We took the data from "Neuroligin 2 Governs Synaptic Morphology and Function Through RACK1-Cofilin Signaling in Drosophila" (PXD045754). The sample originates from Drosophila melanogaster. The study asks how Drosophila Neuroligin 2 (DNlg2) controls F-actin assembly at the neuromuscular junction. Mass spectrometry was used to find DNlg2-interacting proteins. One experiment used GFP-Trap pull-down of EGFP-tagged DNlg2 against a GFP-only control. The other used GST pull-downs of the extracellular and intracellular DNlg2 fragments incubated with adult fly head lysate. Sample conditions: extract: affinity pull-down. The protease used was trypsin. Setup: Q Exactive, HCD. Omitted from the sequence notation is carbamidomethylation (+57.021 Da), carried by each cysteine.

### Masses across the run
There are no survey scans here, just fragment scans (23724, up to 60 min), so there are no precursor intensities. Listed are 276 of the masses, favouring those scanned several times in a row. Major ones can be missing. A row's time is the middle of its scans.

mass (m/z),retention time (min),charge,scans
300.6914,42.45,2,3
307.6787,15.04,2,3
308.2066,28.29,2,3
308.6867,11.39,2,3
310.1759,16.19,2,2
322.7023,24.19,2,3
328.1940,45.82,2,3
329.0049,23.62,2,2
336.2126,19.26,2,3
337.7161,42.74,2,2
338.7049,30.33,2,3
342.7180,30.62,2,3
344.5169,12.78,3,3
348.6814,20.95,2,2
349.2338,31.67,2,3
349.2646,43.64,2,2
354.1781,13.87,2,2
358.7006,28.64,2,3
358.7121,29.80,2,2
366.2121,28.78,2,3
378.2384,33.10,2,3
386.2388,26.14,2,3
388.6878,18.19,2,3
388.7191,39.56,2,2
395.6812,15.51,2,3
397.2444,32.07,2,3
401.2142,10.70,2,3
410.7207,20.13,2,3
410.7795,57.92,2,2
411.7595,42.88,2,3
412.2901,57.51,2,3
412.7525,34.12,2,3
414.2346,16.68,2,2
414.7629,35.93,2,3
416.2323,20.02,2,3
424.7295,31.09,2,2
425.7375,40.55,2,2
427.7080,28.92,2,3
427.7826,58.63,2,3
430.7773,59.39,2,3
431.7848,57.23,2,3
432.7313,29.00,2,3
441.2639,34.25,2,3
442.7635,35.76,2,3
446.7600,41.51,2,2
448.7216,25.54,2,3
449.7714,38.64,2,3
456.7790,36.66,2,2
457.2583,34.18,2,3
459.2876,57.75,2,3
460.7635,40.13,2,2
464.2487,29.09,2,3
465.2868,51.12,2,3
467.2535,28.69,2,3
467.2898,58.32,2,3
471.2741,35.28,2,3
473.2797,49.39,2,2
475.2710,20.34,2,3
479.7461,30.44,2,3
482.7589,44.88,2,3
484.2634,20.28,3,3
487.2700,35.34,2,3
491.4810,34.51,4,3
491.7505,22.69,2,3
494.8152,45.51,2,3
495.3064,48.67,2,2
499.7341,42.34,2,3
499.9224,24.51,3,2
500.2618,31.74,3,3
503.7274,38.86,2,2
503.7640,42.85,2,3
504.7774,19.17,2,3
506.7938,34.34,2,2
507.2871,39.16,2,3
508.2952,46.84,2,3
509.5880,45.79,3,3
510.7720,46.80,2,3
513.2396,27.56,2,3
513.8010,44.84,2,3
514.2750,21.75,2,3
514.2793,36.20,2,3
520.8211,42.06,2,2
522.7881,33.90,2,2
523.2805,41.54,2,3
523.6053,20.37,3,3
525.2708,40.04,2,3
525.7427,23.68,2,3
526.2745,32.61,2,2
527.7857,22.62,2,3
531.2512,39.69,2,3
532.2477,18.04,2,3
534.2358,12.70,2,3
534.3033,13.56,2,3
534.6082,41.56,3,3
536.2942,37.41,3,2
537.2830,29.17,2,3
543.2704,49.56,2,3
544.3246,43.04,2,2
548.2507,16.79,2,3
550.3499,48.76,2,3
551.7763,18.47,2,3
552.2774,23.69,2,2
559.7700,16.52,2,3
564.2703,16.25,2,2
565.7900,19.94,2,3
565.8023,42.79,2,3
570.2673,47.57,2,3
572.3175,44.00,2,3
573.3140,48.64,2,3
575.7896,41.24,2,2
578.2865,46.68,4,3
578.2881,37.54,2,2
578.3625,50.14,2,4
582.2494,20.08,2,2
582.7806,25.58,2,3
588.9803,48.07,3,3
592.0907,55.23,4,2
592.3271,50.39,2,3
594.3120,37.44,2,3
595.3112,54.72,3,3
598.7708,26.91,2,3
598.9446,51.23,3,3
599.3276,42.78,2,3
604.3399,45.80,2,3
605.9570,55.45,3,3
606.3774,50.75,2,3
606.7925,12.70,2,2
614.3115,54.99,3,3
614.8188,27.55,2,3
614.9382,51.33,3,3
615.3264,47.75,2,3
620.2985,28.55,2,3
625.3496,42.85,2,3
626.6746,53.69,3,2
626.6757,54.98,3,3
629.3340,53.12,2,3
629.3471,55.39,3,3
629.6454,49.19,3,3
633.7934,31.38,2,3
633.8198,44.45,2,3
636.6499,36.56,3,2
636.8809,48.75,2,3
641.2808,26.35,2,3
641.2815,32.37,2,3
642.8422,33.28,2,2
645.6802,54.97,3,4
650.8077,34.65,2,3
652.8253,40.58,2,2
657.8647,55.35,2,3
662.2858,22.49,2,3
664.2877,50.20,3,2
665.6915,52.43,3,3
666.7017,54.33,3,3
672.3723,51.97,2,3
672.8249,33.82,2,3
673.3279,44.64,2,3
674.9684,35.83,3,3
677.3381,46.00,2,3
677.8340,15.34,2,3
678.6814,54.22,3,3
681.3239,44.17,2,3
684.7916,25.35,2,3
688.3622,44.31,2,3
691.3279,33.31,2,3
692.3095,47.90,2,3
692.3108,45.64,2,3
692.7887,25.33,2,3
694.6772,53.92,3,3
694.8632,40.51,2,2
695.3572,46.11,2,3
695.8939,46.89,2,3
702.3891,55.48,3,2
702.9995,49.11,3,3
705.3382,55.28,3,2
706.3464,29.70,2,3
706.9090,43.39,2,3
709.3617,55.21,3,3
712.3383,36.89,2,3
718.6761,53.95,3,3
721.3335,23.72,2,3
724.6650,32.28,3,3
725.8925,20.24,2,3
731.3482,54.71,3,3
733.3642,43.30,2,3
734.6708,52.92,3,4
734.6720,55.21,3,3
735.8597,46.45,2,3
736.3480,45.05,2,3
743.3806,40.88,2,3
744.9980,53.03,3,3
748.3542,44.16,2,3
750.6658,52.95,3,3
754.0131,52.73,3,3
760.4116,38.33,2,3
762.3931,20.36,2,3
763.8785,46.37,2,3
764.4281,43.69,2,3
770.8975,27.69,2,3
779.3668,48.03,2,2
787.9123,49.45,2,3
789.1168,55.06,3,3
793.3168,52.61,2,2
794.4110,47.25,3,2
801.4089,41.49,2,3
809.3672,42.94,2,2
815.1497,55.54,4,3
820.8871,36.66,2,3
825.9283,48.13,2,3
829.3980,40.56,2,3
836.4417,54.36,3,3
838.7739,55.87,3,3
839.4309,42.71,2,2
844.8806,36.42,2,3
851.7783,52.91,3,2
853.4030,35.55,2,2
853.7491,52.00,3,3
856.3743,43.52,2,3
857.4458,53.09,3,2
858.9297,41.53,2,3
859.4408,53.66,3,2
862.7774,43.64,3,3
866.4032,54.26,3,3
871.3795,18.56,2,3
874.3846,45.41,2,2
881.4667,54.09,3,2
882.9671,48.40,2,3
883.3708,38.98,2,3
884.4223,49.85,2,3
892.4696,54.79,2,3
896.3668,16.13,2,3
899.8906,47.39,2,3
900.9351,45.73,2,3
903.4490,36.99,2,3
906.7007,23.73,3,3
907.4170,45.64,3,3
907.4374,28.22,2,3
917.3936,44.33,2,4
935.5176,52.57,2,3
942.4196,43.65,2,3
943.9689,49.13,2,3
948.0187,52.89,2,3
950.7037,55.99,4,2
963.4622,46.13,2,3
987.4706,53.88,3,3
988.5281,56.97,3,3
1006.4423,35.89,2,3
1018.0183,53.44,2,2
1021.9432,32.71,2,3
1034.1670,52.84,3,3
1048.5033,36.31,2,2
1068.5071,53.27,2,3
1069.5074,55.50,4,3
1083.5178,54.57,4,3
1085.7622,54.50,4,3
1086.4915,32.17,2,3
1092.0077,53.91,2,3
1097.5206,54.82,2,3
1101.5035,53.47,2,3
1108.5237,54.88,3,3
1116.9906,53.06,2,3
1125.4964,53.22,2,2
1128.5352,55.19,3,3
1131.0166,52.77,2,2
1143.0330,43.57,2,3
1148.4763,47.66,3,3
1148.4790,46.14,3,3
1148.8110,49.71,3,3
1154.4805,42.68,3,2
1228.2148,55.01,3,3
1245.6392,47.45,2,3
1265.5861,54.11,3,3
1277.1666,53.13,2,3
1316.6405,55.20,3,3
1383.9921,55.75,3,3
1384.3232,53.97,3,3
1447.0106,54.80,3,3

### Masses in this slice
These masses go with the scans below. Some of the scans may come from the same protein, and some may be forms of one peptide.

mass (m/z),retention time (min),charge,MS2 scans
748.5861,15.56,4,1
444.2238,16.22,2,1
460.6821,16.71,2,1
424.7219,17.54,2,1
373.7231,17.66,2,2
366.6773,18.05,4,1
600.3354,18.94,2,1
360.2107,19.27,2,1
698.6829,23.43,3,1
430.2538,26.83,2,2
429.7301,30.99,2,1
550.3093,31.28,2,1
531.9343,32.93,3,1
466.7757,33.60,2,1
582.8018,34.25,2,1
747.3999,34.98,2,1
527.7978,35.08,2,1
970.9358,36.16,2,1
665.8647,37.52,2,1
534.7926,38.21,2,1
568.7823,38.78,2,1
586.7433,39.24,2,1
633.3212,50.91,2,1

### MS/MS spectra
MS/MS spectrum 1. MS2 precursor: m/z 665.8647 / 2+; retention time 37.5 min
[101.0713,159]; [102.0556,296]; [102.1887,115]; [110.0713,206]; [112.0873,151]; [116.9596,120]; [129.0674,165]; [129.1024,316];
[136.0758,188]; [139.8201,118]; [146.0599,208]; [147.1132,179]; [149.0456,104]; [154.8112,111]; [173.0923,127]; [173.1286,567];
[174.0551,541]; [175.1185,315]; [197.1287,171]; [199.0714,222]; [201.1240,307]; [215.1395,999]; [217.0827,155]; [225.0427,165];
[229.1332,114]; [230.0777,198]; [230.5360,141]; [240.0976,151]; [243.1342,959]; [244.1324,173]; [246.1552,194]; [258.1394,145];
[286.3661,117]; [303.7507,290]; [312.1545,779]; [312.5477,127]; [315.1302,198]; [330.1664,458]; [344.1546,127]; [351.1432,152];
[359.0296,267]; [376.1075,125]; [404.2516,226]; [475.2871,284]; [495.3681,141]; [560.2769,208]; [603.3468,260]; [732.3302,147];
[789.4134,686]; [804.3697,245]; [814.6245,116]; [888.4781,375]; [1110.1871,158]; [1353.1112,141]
First choice: IESIVGEQAGSIK, confident
Source protein: GEO01508p1 (Dmel\CG8993, Q9W022)
Ions assigned: y1 = 147.1132; y4 = 404.2516; y5 = 475.2871; y6 = 603.3468; y8 = 789.4134; y9 = 888.4781; b2 = 243.1342; b3 = 330.1664; y1-H2O = 129.1024; b3-H2O = 312.1545; a2 = 215.1395; GEQ internal = 315.1302; QAGS internal = 344.1546; Imm-Q = 101.0713; Imm-E = 102.0556

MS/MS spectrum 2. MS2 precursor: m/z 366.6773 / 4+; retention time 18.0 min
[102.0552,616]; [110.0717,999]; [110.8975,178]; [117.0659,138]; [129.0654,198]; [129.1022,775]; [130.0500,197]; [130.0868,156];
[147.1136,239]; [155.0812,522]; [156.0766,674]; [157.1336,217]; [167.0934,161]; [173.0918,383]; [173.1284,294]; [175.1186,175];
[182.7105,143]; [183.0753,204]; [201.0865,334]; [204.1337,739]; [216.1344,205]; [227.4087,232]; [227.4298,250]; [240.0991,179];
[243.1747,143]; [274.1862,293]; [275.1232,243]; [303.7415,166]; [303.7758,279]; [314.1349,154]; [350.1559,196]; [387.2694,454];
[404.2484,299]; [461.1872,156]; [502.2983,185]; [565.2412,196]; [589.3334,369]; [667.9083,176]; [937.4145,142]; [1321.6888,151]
First choice: not identified

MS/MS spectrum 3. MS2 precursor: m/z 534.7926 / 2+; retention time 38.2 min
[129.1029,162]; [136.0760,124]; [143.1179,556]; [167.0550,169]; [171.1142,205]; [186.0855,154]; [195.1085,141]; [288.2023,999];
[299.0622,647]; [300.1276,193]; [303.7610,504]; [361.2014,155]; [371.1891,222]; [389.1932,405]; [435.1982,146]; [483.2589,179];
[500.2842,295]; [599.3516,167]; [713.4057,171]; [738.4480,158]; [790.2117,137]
First choice: GIANNVPDLR, confident
Source protein: L-2-hydroxyglutarate dehydrogenase, mitochondrial (L2HGDH, Q9VJ28)
Ions assigned: y2 = 288.2023; y4 = 500.2842; y5 = 599.3516; y6 = 713.4057; b2 = 171.1142; y4-NH3 = 483.2589; a2 = 143.1179

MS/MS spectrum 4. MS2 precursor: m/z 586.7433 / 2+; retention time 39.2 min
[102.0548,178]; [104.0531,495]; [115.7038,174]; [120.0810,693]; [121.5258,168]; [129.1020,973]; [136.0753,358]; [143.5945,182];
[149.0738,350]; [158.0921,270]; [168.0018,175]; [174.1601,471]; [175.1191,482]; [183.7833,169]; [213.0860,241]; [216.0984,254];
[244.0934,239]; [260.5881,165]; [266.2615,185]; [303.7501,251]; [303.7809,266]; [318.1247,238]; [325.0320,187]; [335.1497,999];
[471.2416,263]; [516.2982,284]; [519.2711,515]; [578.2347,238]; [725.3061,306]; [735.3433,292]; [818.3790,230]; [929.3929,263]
First choice: NEGFFQDCR, confident
Source protein: MORN repeat-containing protein 4 homolog (rtp, Q9VN91)
Ions assigned: y1 = 175.1191; y2 = 335.1497; y4 = 578.2347; y5 = 725.3061; y7 = 929.3929; b2 = 244.0934; y1-NH3 = 158.0921; y2-NH3 = 318.1247; a2 = 216.0984; Imm-E = 102.0548; Imm-F = 120.0810

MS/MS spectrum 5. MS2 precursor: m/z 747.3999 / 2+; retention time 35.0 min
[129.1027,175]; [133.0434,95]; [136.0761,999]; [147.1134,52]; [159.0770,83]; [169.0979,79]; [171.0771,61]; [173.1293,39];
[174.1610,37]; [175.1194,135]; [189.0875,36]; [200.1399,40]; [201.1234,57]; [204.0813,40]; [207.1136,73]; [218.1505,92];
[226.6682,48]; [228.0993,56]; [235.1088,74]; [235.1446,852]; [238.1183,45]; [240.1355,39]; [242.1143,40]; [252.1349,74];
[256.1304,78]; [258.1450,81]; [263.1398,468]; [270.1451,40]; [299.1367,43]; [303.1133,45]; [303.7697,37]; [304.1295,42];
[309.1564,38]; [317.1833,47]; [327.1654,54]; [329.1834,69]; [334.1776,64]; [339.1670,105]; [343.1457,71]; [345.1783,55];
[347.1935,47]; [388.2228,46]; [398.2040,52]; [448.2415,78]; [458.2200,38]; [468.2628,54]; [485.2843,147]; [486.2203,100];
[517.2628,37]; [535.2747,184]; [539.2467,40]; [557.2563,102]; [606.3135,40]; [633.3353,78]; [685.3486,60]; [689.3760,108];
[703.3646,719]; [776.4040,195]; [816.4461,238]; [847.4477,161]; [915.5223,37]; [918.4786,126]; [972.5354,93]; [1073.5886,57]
First choice: VYASTGVLPASTEAK, probable
Source protein: Luciferin 4-monooxygenase (pdgy, Q9VXZ8)
Ions assigned: y1 = 147.1134; y2 = 218.1505; y3 = 347.1935; y4 = 448.2415; y5 = 535.2747; y6 = 606.3135; y7 = 703.3646; y8 = 816.4461; y9 = 915.5223; y10 = 972.5354; y11 = 1073.5886; b2 = 263.1398; b3 = 334.1776; y1-H2O = 129.1027; y2-H2O = 200.1399; y2-NH3 = 201.1234; y3-H2O = 329.1834; y5-H2O = 517.2628; y7-H2O = 685.3486; a2 = 235.1446; AS internal = 159.0770; PA internal = 169.0979; ST-H2O internal = 171.0771; ST internal = 189.0875; YA-CO internal = 207.1136; YA internal = 235.1088; PAS-H2O internal = 238.1183; TGV-H2O internal = 240.1355; PAS internal = 256.1304; TGV internal = 258.1450; STGV internal = 345.1783; PASTE internal = 486.2203; PASTEA internal = 557.2563; Imm-Y = 136.0761

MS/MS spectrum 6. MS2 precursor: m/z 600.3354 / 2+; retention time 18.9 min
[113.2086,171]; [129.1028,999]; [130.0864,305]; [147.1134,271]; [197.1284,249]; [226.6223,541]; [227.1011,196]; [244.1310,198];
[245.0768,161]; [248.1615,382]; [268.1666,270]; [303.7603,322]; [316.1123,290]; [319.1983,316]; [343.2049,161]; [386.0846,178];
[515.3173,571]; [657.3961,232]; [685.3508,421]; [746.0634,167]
First choice: KDEAVAAPVATK, confident
Source protein: Failed axon connections (fax, Q95RI5)
Ions assigned: y1 = 147.1134; y2 = 248.1615; y3 = 319.1983; y5 = 515.3173; y7 = 657.3961; b2 = 244.1310; b7 = 685.3508; y1-H2O = 129.1028; y1-NH3 = 130.0864; b2-NH3 = 227.1011; PV internal = 197.1284; DE internal = 245.0768; APV internal = 268.1666; DEA internal = 316.1123

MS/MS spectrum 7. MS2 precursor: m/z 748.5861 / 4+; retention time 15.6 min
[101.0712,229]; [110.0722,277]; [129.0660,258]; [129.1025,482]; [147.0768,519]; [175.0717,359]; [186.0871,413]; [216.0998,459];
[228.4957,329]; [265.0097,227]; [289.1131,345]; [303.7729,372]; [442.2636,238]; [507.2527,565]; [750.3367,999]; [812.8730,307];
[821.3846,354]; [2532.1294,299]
First choice: SSNASSSQSQEEKPTSQLNNHQDASSSR, possible
Source protein: CIN85 and CD2AP related, isoform J (cindr, A0A0B4KI34), if the peptide is right
Ions assigned: y5 = 507.2527; y7 = 750.3367; y15++ = 821.3846; b2 = 175.0717; b3 = 289.1131; y15-NH3++ = 812.8730; a2 = 147.0768; NA internal = 186.0871; SQ internal = 216.0998; Imm-Q = 101.0712; Imm-H = 110.0722

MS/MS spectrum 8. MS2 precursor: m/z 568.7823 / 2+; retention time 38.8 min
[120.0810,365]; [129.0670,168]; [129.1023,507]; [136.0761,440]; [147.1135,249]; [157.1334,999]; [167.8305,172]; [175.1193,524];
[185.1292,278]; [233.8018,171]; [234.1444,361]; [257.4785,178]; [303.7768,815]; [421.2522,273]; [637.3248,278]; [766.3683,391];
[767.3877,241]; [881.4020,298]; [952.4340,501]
First choice: ALADESEFVR, confident
Source protein: Lethal (3) 80Fj, isoform A (l(3)80Fj, Q7PLL6)
Ions assigned: y1 = 175.1193; y3 = 421.2522; y5 = 637.3248; y6 = 766.3683; y7 = 881.4020; y8 = 952.4340; b2 = 185.1292; a2 = 157.1334; Imm-F = 120.0810

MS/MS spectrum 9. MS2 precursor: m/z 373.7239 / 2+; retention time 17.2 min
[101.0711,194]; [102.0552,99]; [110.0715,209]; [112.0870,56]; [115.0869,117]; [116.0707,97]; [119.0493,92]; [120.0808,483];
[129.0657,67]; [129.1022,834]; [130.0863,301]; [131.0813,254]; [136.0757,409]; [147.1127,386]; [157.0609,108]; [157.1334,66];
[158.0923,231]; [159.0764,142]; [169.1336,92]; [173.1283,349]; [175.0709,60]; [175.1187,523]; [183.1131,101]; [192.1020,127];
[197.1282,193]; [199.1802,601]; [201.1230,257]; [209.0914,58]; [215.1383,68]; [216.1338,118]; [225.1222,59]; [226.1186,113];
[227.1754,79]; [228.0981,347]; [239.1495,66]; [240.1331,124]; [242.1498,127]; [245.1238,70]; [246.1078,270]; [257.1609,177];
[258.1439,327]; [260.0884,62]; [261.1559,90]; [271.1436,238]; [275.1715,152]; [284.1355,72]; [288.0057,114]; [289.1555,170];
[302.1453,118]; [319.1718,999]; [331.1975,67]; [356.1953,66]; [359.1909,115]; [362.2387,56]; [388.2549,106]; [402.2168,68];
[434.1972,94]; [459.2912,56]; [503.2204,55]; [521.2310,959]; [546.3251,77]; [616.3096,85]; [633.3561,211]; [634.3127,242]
First choice: ISSALQK, probable
Source protein: Cullin-2 (Cul2, Q9V9R2)
Ions assigned: y1 = 147.1127; y2 = 275.1715; y3 = 388.2549; y4 = 459.2912; y5 = 546.3251; y6 = 633.3561; b2 = 201.1230; b4 = 359.1909; y1-H2O = 129.1022; y1-NH3 = 130.0863; y2-H2O = 257.1609; y2-NH3 = 258.1439; b2-H2O = 183.1131; a2 = 173.1283; a4 = 331.1975; Imm-Q = 101.0711

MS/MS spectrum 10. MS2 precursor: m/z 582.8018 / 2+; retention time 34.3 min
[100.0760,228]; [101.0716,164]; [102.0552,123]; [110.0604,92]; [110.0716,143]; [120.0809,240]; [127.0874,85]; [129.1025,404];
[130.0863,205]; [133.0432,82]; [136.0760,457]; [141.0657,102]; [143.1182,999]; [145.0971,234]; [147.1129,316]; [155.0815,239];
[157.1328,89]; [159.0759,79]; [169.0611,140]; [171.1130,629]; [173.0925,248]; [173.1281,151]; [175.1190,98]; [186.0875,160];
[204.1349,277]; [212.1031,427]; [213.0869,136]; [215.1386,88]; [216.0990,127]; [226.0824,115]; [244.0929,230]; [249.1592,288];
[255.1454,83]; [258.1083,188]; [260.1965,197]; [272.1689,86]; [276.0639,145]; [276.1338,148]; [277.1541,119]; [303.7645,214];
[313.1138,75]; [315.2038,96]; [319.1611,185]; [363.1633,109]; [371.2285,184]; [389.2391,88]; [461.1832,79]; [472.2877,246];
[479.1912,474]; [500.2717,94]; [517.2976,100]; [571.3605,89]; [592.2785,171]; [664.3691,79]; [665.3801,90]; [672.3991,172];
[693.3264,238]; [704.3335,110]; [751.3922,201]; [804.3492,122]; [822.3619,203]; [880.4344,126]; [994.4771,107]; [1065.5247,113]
First choice: VANESFQELK, probable
Source protein: Neurochondrin homolog (Neurochondrin, Q9VI25)
Ions assigned: y1 = 147.1129; y2 = 260.1965; y3 = 389.2391; y4 = 517.2976; y5 = 664.3691; y6 = 751.3922; y7 = 880.4344; y8 = 994.4771; y9 = 1065.5247; b2 = 171.1130; y1-H2O = 129.1025; y1-NH3 = 130.0863; y3-H2O = 371.2285; y4-NH3 = 500.2717; a2 = 143.1182; SFQ internal = 363.1633; Imm-Q = 101.0716; Imm-E = 102.0552; Imm-F = 120.0809

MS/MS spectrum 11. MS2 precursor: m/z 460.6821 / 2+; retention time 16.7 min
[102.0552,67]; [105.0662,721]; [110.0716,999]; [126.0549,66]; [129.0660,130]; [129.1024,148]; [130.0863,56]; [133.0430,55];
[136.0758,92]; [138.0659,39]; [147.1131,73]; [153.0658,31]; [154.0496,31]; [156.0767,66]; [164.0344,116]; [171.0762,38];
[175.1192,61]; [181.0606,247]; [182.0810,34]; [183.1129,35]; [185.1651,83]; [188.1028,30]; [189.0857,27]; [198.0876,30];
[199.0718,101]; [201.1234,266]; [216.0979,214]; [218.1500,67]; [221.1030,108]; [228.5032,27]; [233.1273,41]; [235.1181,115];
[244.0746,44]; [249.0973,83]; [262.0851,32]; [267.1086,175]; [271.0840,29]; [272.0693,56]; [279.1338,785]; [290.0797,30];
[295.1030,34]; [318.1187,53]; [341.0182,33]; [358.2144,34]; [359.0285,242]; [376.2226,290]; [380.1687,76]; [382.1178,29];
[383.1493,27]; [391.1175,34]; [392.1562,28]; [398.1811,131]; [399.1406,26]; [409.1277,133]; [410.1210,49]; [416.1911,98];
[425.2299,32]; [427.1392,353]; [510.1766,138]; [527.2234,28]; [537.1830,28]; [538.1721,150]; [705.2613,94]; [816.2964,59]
First choice: SQCEHPY, probable
Source protein: MORN repeat-containing protein 4 homolog (rtp, Q9VN91)
Ions assigned: y1 = 182.0810; y2 = 279.1338; y3 = 416.1911; y5 = 705.2613; b2 = 216.0979; y3-H2O = 398.1811; y4-H2O = 527.2234; y6-NH3 = 816.2964; b2-H2O = 198.0876; b2-NH3 = 199.0718; a2 = 188.1028; CEH-H2O internal = 409.1277; CEH internal = 427.1392; Imm-E = 102.0552; Imm-H = 110.0716; Imm-C(cam) = 133.0430; Imm-Y = 136.0758

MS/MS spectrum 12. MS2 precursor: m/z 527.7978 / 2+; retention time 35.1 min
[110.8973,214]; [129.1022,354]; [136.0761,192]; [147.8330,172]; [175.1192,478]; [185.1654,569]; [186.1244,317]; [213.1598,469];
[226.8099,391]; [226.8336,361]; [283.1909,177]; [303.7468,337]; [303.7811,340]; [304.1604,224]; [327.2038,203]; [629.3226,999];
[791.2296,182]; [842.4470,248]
First choice: VLNVPVEER, confident
Source protein: Lethal (3) 80Fj, isoform A (l(3)80Fj, Q7PLL6)
Ions assigned: y1 = 175.1192; y2 = 304.1604; y5 = 629.3226; y7 = 842.4470; b2 = 213.1598; b3 = 327.2038; a2 = 185.1654

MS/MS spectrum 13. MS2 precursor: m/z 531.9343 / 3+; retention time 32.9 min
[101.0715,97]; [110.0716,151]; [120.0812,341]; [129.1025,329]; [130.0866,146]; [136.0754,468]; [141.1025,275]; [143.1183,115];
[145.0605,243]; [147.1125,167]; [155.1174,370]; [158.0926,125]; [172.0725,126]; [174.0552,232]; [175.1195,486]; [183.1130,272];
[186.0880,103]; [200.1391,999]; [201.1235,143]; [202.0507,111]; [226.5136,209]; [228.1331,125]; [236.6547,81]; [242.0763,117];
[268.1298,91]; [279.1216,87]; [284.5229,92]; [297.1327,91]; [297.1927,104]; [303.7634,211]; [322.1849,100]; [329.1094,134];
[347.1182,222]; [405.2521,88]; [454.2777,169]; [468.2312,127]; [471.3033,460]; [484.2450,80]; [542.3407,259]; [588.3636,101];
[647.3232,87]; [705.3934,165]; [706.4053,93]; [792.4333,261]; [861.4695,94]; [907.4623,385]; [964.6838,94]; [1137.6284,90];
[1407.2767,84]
First choice: NISGSDIDSYAPAKR, confident
Source protein: Flightin (fln, P35554)
Ions assigned: y1 = 175.1195; y4 = 471.3033; y5 = 542.3407; y6 = 705.3934; y7 = 792.4333; y8 = 907.4623; b2 = 228.1331; y1-NH3 = 158.0926; y4-NH3 = 454.2777; a2 = 200.1391; SG internal = 145.0605; IS-H2O internal = 183.1130; IS internal = 201.1235; PAK internal = 297.1927; SGSD internal = 347.1182; Imm-Y = 136.0754

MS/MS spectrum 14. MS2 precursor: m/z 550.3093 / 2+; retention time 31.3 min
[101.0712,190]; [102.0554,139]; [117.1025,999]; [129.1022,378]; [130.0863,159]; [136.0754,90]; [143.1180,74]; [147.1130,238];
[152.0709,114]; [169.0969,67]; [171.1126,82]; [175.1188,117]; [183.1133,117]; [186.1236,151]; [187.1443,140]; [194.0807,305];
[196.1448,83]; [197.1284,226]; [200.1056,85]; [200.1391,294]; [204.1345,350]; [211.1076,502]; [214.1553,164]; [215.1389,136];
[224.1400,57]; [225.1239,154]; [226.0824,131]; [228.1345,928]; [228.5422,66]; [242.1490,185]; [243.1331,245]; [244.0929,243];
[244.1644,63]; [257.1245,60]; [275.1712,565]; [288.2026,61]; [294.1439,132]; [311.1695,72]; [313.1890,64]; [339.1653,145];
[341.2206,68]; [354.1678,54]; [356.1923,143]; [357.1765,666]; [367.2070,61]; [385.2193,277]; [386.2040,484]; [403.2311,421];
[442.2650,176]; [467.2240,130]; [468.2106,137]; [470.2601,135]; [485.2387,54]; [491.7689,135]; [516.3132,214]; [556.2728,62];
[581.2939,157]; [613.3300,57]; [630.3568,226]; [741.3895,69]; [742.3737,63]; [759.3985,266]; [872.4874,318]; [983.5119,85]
First choice: VQLENIQAGK, confident
Source protein: T-complex protein 1 subunit gamma (CCT3, P48605)
Ions assigned: y1 = 147.1130; y2 = 204.1345; y3 = 275.1712; y4 = 403.2311; y5 = 516.3132; y6 = 630.3568; y7 = 759.3985; y8 = 872.4874; b2 = 228.1345; b3 = 341.2206; b4 = 470.2601; y1-H2O = 129.1022; y1-NH3 = 130.0863; y2-H2O = 186.1236; y4-H2O = 385.2193; y4-NH3 = 386.2040; y6-NH3 = 613.3300; y7-H2O = 741.3895; y7-NH3 = 742.3737; y9-NH3 = 983.5119; y9-H2O++ = 491.7689; b2-NH3 = 211.1076; a2 = 200.1391; a4 = 442.2650; QL-CO internal = 214.1553; LE-CO internal = 215.1389; LE-H2O internal = 225.1239; EN-H2O internal = 226.0824; QL internal = 242.1490; LE internal = 243.1331; EN internal = 244.0929; QAG internal = 257.1245; IQA internal = 313.1890; LEN-H2O internal = 339.1653; NIQ internal = 356.1923; LEN internal = 357.1765; QLEN internal = 485.2387; Imm-Q = 101.0712; Imm-E = 102.0554

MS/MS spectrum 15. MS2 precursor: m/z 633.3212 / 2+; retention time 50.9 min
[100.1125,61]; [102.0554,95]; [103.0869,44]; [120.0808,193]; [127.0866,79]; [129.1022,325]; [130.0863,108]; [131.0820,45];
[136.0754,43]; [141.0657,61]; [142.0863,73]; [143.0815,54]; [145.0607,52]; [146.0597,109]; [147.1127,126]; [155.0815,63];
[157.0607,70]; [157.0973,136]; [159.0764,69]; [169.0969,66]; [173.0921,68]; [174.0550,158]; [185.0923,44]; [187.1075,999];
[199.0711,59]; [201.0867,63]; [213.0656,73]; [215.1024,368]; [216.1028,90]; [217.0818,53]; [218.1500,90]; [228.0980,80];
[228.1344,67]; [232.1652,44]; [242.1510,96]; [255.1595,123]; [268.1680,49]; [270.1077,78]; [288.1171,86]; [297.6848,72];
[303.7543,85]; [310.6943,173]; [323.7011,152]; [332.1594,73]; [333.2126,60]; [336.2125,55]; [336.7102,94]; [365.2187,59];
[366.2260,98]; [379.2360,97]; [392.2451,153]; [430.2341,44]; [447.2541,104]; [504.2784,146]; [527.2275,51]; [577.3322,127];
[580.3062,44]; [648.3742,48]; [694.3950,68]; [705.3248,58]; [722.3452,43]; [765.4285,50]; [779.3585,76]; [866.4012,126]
First choice: DVASEALNTFAK, probable
Source protein: FI24493p1 (CG5653-RA, T1W043)
Ions assigned: y1 = 147.1127; y2 = 218.1500; y3 = 365.2187; y5 = 580.3062; b2 = 215.1024; y1-H2O = 129.1022; y1-NH3 = 130.0863; a2 = 187.1075; ASE-H2O internal = 270.1077; ASE internal = 288.1171; Imm-E = 102.0554; Imm-F = 120.0808

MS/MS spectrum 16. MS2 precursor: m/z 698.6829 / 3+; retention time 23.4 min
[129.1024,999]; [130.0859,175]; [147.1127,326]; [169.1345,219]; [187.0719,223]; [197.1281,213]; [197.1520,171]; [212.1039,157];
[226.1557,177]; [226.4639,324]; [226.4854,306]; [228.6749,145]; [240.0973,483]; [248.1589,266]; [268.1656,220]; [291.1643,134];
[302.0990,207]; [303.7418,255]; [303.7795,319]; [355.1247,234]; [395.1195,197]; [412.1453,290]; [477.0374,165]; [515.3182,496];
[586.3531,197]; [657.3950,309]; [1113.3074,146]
Relative to scan 6, this peptide measures about 894.37 Da heavier. Recurring here: that scan's y1, y2, y5 and y7.
First choice: (-17.03)-QQDGEEPKKDEAVAAPVATK, probable
Source protein: Failed axon connections (fax, Q95RI5)
Ions assigned: y1 = 147.1127; y2 = 248.1589; y5 = 515.3182; y6 = 586.3531; y7 = 657.3950; b2 = 240.0973; b3 = 355.1247; b4 = 412.1453; y1-H2O = 129.1024; y1-NH3 = 130.0859; b4-NH3 = 395.1195; a2 = 212.1039; PV-CO internal = 169.1345; GE internal = 187.0719; PV internal = 197.1281; PK internal = 226.1557; APV internal = 268.1656; DGE internal = 302.0990

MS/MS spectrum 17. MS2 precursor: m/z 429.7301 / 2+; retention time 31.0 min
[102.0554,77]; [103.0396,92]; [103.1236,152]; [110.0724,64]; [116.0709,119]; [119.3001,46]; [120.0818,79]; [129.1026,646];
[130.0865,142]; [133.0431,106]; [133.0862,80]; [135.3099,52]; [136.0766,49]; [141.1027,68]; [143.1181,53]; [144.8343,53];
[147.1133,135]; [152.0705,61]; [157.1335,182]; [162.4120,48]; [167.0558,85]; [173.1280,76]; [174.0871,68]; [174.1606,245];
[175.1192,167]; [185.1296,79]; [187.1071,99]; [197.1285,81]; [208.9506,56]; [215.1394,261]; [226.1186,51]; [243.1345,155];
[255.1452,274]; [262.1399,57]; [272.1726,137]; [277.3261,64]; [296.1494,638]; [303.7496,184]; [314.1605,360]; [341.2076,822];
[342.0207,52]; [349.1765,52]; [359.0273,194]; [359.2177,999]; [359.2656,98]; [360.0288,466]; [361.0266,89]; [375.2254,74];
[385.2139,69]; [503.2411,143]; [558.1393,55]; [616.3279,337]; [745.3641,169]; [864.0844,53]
First choice: IELACPR, probable
Source protein: FI24493p1 (CG5653-RA, T1W043)
Ions assigned: y1 = 175.1192; y2 = 272.1726; y4 = 503.2411; y5 = 616.3279; y6 = 745.3641; b2 = 243.1345; y2-NH3 = 255.1452; a2 = 215.1394; Imm-E = 102.0554; Imm-C(cam) = 133.0431

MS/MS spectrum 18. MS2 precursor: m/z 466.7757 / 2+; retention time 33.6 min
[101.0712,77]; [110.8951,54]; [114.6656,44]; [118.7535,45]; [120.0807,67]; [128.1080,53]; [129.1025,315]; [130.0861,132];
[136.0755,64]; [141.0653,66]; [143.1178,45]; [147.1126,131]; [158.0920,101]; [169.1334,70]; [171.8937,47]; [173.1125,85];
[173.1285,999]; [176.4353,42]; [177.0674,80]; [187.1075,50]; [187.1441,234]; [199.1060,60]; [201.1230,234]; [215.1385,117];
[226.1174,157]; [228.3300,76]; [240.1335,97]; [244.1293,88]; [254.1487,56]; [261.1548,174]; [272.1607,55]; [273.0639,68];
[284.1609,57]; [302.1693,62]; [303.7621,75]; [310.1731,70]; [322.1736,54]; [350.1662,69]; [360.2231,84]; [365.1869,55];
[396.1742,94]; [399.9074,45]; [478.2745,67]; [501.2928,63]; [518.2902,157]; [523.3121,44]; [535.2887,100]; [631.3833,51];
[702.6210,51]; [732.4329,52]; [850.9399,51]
First choice: SLTLGTVNK, confident
Source protein: FI24493p1 (CG5653-RA, T1W043)
Ions assigned: y1 = 147.1126; y2 = 261.1548; y3 = 360.2231; y5 = 518.2902; y6 = 631.3833; y7 = 732.4329; b2 = 201.1230; b3 = 302.1693; y1-H2O = 129.1025; y1-NH3 = 130.0861; y2-NH3 = 244.1293; b3-H2O = 284.1609; a2 = 173.1285; LT-CO internal = 187.1441; LT internal = 215.1385; TLG-H2O internal = 254.1487; TLG internal = 272.1607

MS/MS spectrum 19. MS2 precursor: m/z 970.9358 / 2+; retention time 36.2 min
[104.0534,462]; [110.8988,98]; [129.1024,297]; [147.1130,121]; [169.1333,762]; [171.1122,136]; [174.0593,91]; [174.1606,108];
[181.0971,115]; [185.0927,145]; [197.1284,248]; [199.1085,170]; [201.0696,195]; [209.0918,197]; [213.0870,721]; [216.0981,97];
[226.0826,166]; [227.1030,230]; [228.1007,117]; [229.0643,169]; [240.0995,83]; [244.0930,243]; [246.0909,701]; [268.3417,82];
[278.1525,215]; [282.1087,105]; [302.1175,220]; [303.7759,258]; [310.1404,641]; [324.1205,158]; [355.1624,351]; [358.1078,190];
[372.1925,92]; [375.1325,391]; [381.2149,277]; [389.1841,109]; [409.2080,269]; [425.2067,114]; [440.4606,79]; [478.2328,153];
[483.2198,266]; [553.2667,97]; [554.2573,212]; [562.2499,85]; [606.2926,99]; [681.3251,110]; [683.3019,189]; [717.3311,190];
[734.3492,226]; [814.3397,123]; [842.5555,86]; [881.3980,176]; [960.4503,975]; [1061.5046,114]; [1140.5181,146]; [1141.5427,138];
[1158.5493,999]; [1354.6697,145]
First choice: MNEPDPVPTPEQQAEMK, confident
Source protein: Neurochondrin homolog (Neurochondrin, Q9VI25)
Ions assigned: y1 = 147.1130; y2 = 278.1525; y4 = 478.2328; y5 = 606.2926; y6 = 734.3492; y8 = 960.4503; y9 = 1061.5046; y10 = 1158.5493; y12 = 1354.6697; b2 = 246.0909; b3 = 375.1325; y1-H2O = 129.1024; y3-H2O = 389.1841; y6-NH3 = 717.3311; b2-NH3 = 229.0643; b3-NH3 = 358.1078; PDP internal = 310.1404; PEQ internal = 355.1624; PDPV internal = 409.2080; PTPE internal = 425.2067; PEQQ internal = 483.2198; PTPEQ internal = 553.2667; PEQQA internal = 554.2573; PTPEQQ internal = 681.3251; PEQQAE internal = 683.3019; Imm-M = 104.0534

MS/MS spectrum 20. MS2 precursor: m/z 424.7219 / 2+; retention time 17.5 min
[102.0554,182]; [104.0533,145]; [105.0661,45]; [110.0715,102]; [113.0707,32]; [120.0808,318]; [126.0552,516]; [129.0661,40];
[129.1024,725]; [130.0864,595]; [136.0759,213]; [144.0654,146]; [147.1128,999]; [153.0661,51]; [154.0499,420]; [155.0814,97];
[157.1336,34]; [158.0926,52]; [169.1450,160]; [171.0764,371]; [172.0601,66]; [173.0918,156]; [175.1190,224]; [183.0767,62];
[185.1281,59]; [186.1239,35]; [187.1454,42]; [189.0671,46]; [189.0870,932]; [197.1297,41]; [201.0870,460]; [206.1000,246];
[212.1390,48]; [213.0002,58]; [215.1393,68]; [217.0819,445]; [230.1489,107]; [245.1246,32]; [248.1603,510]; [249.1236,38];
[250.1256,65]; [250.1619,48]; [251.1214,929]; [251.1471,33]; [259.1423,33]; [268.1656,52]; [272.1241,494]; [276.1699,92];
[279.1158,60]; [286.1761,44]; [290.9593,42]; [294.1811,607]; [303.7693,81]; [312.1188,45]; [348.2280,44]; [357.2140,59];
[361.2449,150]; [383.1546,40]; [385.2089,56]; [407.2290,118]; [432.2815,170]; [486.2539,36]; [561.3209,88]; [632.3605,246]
First choice: SEAEALTK, confident
Source protein: Valine--tRNA ligase (ValRS, A0A0B4KF06)
Ions assigned: y1 = 147.1128; y2 = 248.1603; y3 = 361.2449; y4 = 432.2815; y5 = 561.3209; y6 = 632.3605; b2 = 217.0819; y1-H2O = 129.1024; y1-NH3 = 130.0864; y2-H2O = 230.1489; a2 = 189.0870; ALT-H2O internal = 268.1656; AEA internal = 272.1241; ALT internal = 286.1761; AEAL internal = 385.2089; Imm-E = 102.0554

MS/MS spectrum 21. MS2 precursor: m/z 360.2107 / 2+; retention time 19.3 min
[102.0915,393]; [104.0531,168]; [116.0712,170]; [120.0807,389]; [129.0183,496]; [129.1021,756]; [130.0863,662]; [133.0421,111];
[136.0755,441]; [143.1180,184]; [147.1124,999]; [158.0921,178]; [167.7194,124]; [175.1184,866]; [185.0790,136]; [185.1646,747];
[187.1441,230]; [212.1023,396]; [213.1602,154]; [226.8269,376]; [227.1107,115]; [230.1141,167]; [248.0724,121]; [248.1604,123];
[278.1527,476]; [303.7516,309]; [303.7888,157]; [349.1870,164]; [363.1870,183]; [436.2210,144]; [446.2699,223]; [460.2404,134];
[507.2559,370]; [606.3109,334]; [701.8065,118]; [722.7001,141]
First choice: IVASAMK, confident
Source protein: GH25683p (Dmel\CG4239, Q9VXG9)
Ions assigned: y1 = 147.1124; y2 = 278.1527; y3 = 349.1870; y4 = 436.2210; y5 = 507.2559; b2 = 213.1602; y1-H2O = 129.1021; y1-NH3 = 130.0863; a2 = 185.1646; ASA-H2O internal = 212.1023; ASA internal = 230.1141; Imm-M = 104.0531

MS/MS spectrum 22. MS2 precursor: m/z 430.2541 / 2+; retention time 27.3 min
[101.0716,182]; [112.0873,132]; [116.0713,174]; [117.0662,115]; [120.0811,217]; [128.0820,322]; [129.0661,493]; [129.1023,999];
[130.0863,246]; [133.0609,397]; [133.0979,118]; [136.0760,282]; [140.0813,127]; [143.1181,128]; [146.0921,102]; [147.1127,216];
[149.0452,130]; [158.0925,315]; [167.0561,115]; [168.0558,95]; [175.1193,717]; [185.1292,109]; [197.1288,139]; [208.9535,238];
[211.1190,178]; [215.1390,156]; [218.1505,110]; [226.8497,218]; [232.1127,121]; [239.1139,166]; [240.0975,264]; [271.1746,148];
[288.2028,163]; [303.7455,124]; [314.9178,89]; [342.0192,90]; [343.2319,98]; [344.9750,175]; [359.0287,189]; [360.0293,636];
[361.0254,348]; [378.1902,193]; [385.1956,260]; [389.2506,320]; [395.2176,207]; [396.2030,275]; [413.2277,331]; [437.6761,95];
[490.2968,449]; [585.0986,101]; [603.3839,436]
First choice: QQLTTLR, probable
Source protein: Aluminum tubes, isoform G (alt, Q960Y8)
Ions assigned: y1 = 175.1193; y2 = 288.2028; y3 = 389.2506; y4 = 490.2968; y5 = 603.3839; y1-NH3 = 158.0925; y2-NH3 = 271.1746; b2-H2O = 239.1139; b2-NH3 = 240.0975; a1 = 101.0716; Imm-R-NH3 = 112.0873

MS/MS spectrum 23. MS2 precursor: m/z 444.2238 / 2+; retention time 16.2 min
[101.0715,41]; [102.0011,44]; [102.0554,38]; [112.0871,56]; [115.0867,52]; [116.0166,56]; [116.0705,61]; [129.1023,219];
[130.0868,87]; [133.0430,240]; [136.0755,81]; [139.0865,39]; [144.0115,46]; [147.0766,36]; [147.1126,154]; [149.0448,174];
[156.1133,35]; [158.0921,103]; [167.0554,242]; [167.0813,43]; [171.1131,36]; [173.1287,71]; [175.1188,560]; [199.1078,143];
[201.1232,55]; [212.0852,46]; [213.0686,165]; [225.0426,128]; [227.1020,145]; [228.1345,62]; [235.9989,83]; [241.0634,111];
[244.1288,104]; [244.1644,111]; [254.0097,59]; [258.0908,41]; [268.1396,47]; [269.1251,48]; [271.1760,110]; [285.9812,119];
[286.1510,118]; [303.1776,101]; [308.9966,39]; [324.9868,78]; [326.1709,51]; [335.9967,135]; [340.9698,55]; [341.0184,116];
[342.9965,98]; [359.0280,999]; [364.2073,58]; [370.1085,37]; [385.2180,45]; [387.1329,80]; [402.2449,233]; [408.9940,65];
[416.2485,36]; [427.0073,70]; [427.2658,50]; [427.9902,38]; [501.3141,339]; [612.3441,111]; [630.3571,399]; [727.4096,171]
First choice: CPEVVQR, confident
Source protein: MORN repeat-containing protein 4 homolog (rtp, Q9VN91)
Ions assigned: y1 = 175.1188; y2 = 303.1776; y3 = 402.2449; y4 = 501.3141; y5 = 630.3571; y6 = 727.4096; y6++ = 364.2073; b2 = 258.0908; b3 = 387.1329; y1-NH3 = 158.0921; y2-NH3 = 286.1510; y3-NH3 = 385.2180; y5-H2O = 612.3441; a1 = 133.0430; PEV internal = 326.1709; Imm-Q = 101.0715; Imm-E = 102.0554; Imm-R-NH3 = 112.0871

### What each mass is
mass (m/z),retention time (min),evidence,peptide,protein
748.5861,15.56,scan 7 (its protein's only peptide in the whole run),SSNASSSQSQEEKPTSQLNNHQDASSSR (uncertain),"cindr, if the peptide is right (rests on one peptide)"
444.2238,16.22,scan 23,CPEVVQR,rtp
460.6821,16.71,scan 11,SQCEHPY,rtp
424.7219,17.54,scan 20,SEAEALTK,ValRS
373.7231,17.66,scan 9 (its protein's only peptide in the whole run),ISSALQK,Cul2 (rests on one peptide)
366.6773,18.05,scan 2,unknown,-
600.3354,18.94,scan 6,KDEAVAAPVATK,fax
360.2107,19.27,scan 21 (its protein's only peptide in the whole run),IVASAMK,GH25683p (Q9VXG9) (rests on one peptide)
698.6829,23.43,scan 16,(-17.03)-QQDGEEPKKDEAVAAPVATK,fax
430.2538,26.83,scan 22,QQLTTLR,alt
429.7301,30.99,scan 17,IELACPR,FI24493p1 (T1W043)
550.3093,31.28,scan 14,VQLENIQAGK,CCT3
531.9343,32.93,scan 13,NISGSDIDSYAPAKR,fln
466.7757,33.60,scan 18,SLTLGTVNK,FI24493p1 (T1W043)
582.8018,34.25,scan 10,VANESFQELK,Neurochondrin
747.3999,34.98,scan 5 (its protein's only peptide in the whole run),VYASTGVLPASTEAK,pdgy (rests on one peptide)
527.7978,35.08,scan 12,VLNVPVEER,l(3)80Fj
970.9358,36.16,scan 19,MNEPDPVPTPEQQAEMK,Neurochondrin
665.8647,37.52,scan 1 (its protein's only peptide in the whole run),IESIVGEQAGSIK,GEO01508p1 (Q9W022) (rests on one peptide)
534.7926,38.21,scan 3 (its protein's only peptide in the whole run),GIANNVPDLR,L2HGDH (rests on one peptide)
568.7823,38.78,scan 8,ALADESEFVR,l(3)80Fj
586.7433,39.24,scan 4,NEGFFQDCR,rtp
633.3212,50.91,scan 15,DVASEALNTFAK,FI24493p1 (T1W043)

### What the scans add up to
- Scans 4, 11 and 23: 3 peptides of MORN repeat-containing protein 4 homolog (rtp, Q9VN91). These scans cover residues 161-169, 176-182 and 192-198 of its 198 residues.
- Scans 6 and 16: 2 peptides of Failed axon connections (fax, Q95RI5). These scans cover residues 66-85 of its 418 residues.
- Scans 8 and 12: 2 peptides of Lethal (3) 80Fj, isoform A (l(3)80Fj, Q7PLL6). These scans cover residues 17-25 and 1743-1752 of its 2630 residues.
- Scans 10 and 19: 2 peptides of Neurochondrin homolog (Neurochondrin, Q9VI25). These scans cover residues 412-421 and 493-509 of its 723 residues.
- Scans 15, 17 and 18: 3 peptides of FI24493p1 (CG5653-RA, T1W043). These scans cover residues 155-166, 238-244 and 292-300 of its 480 residues.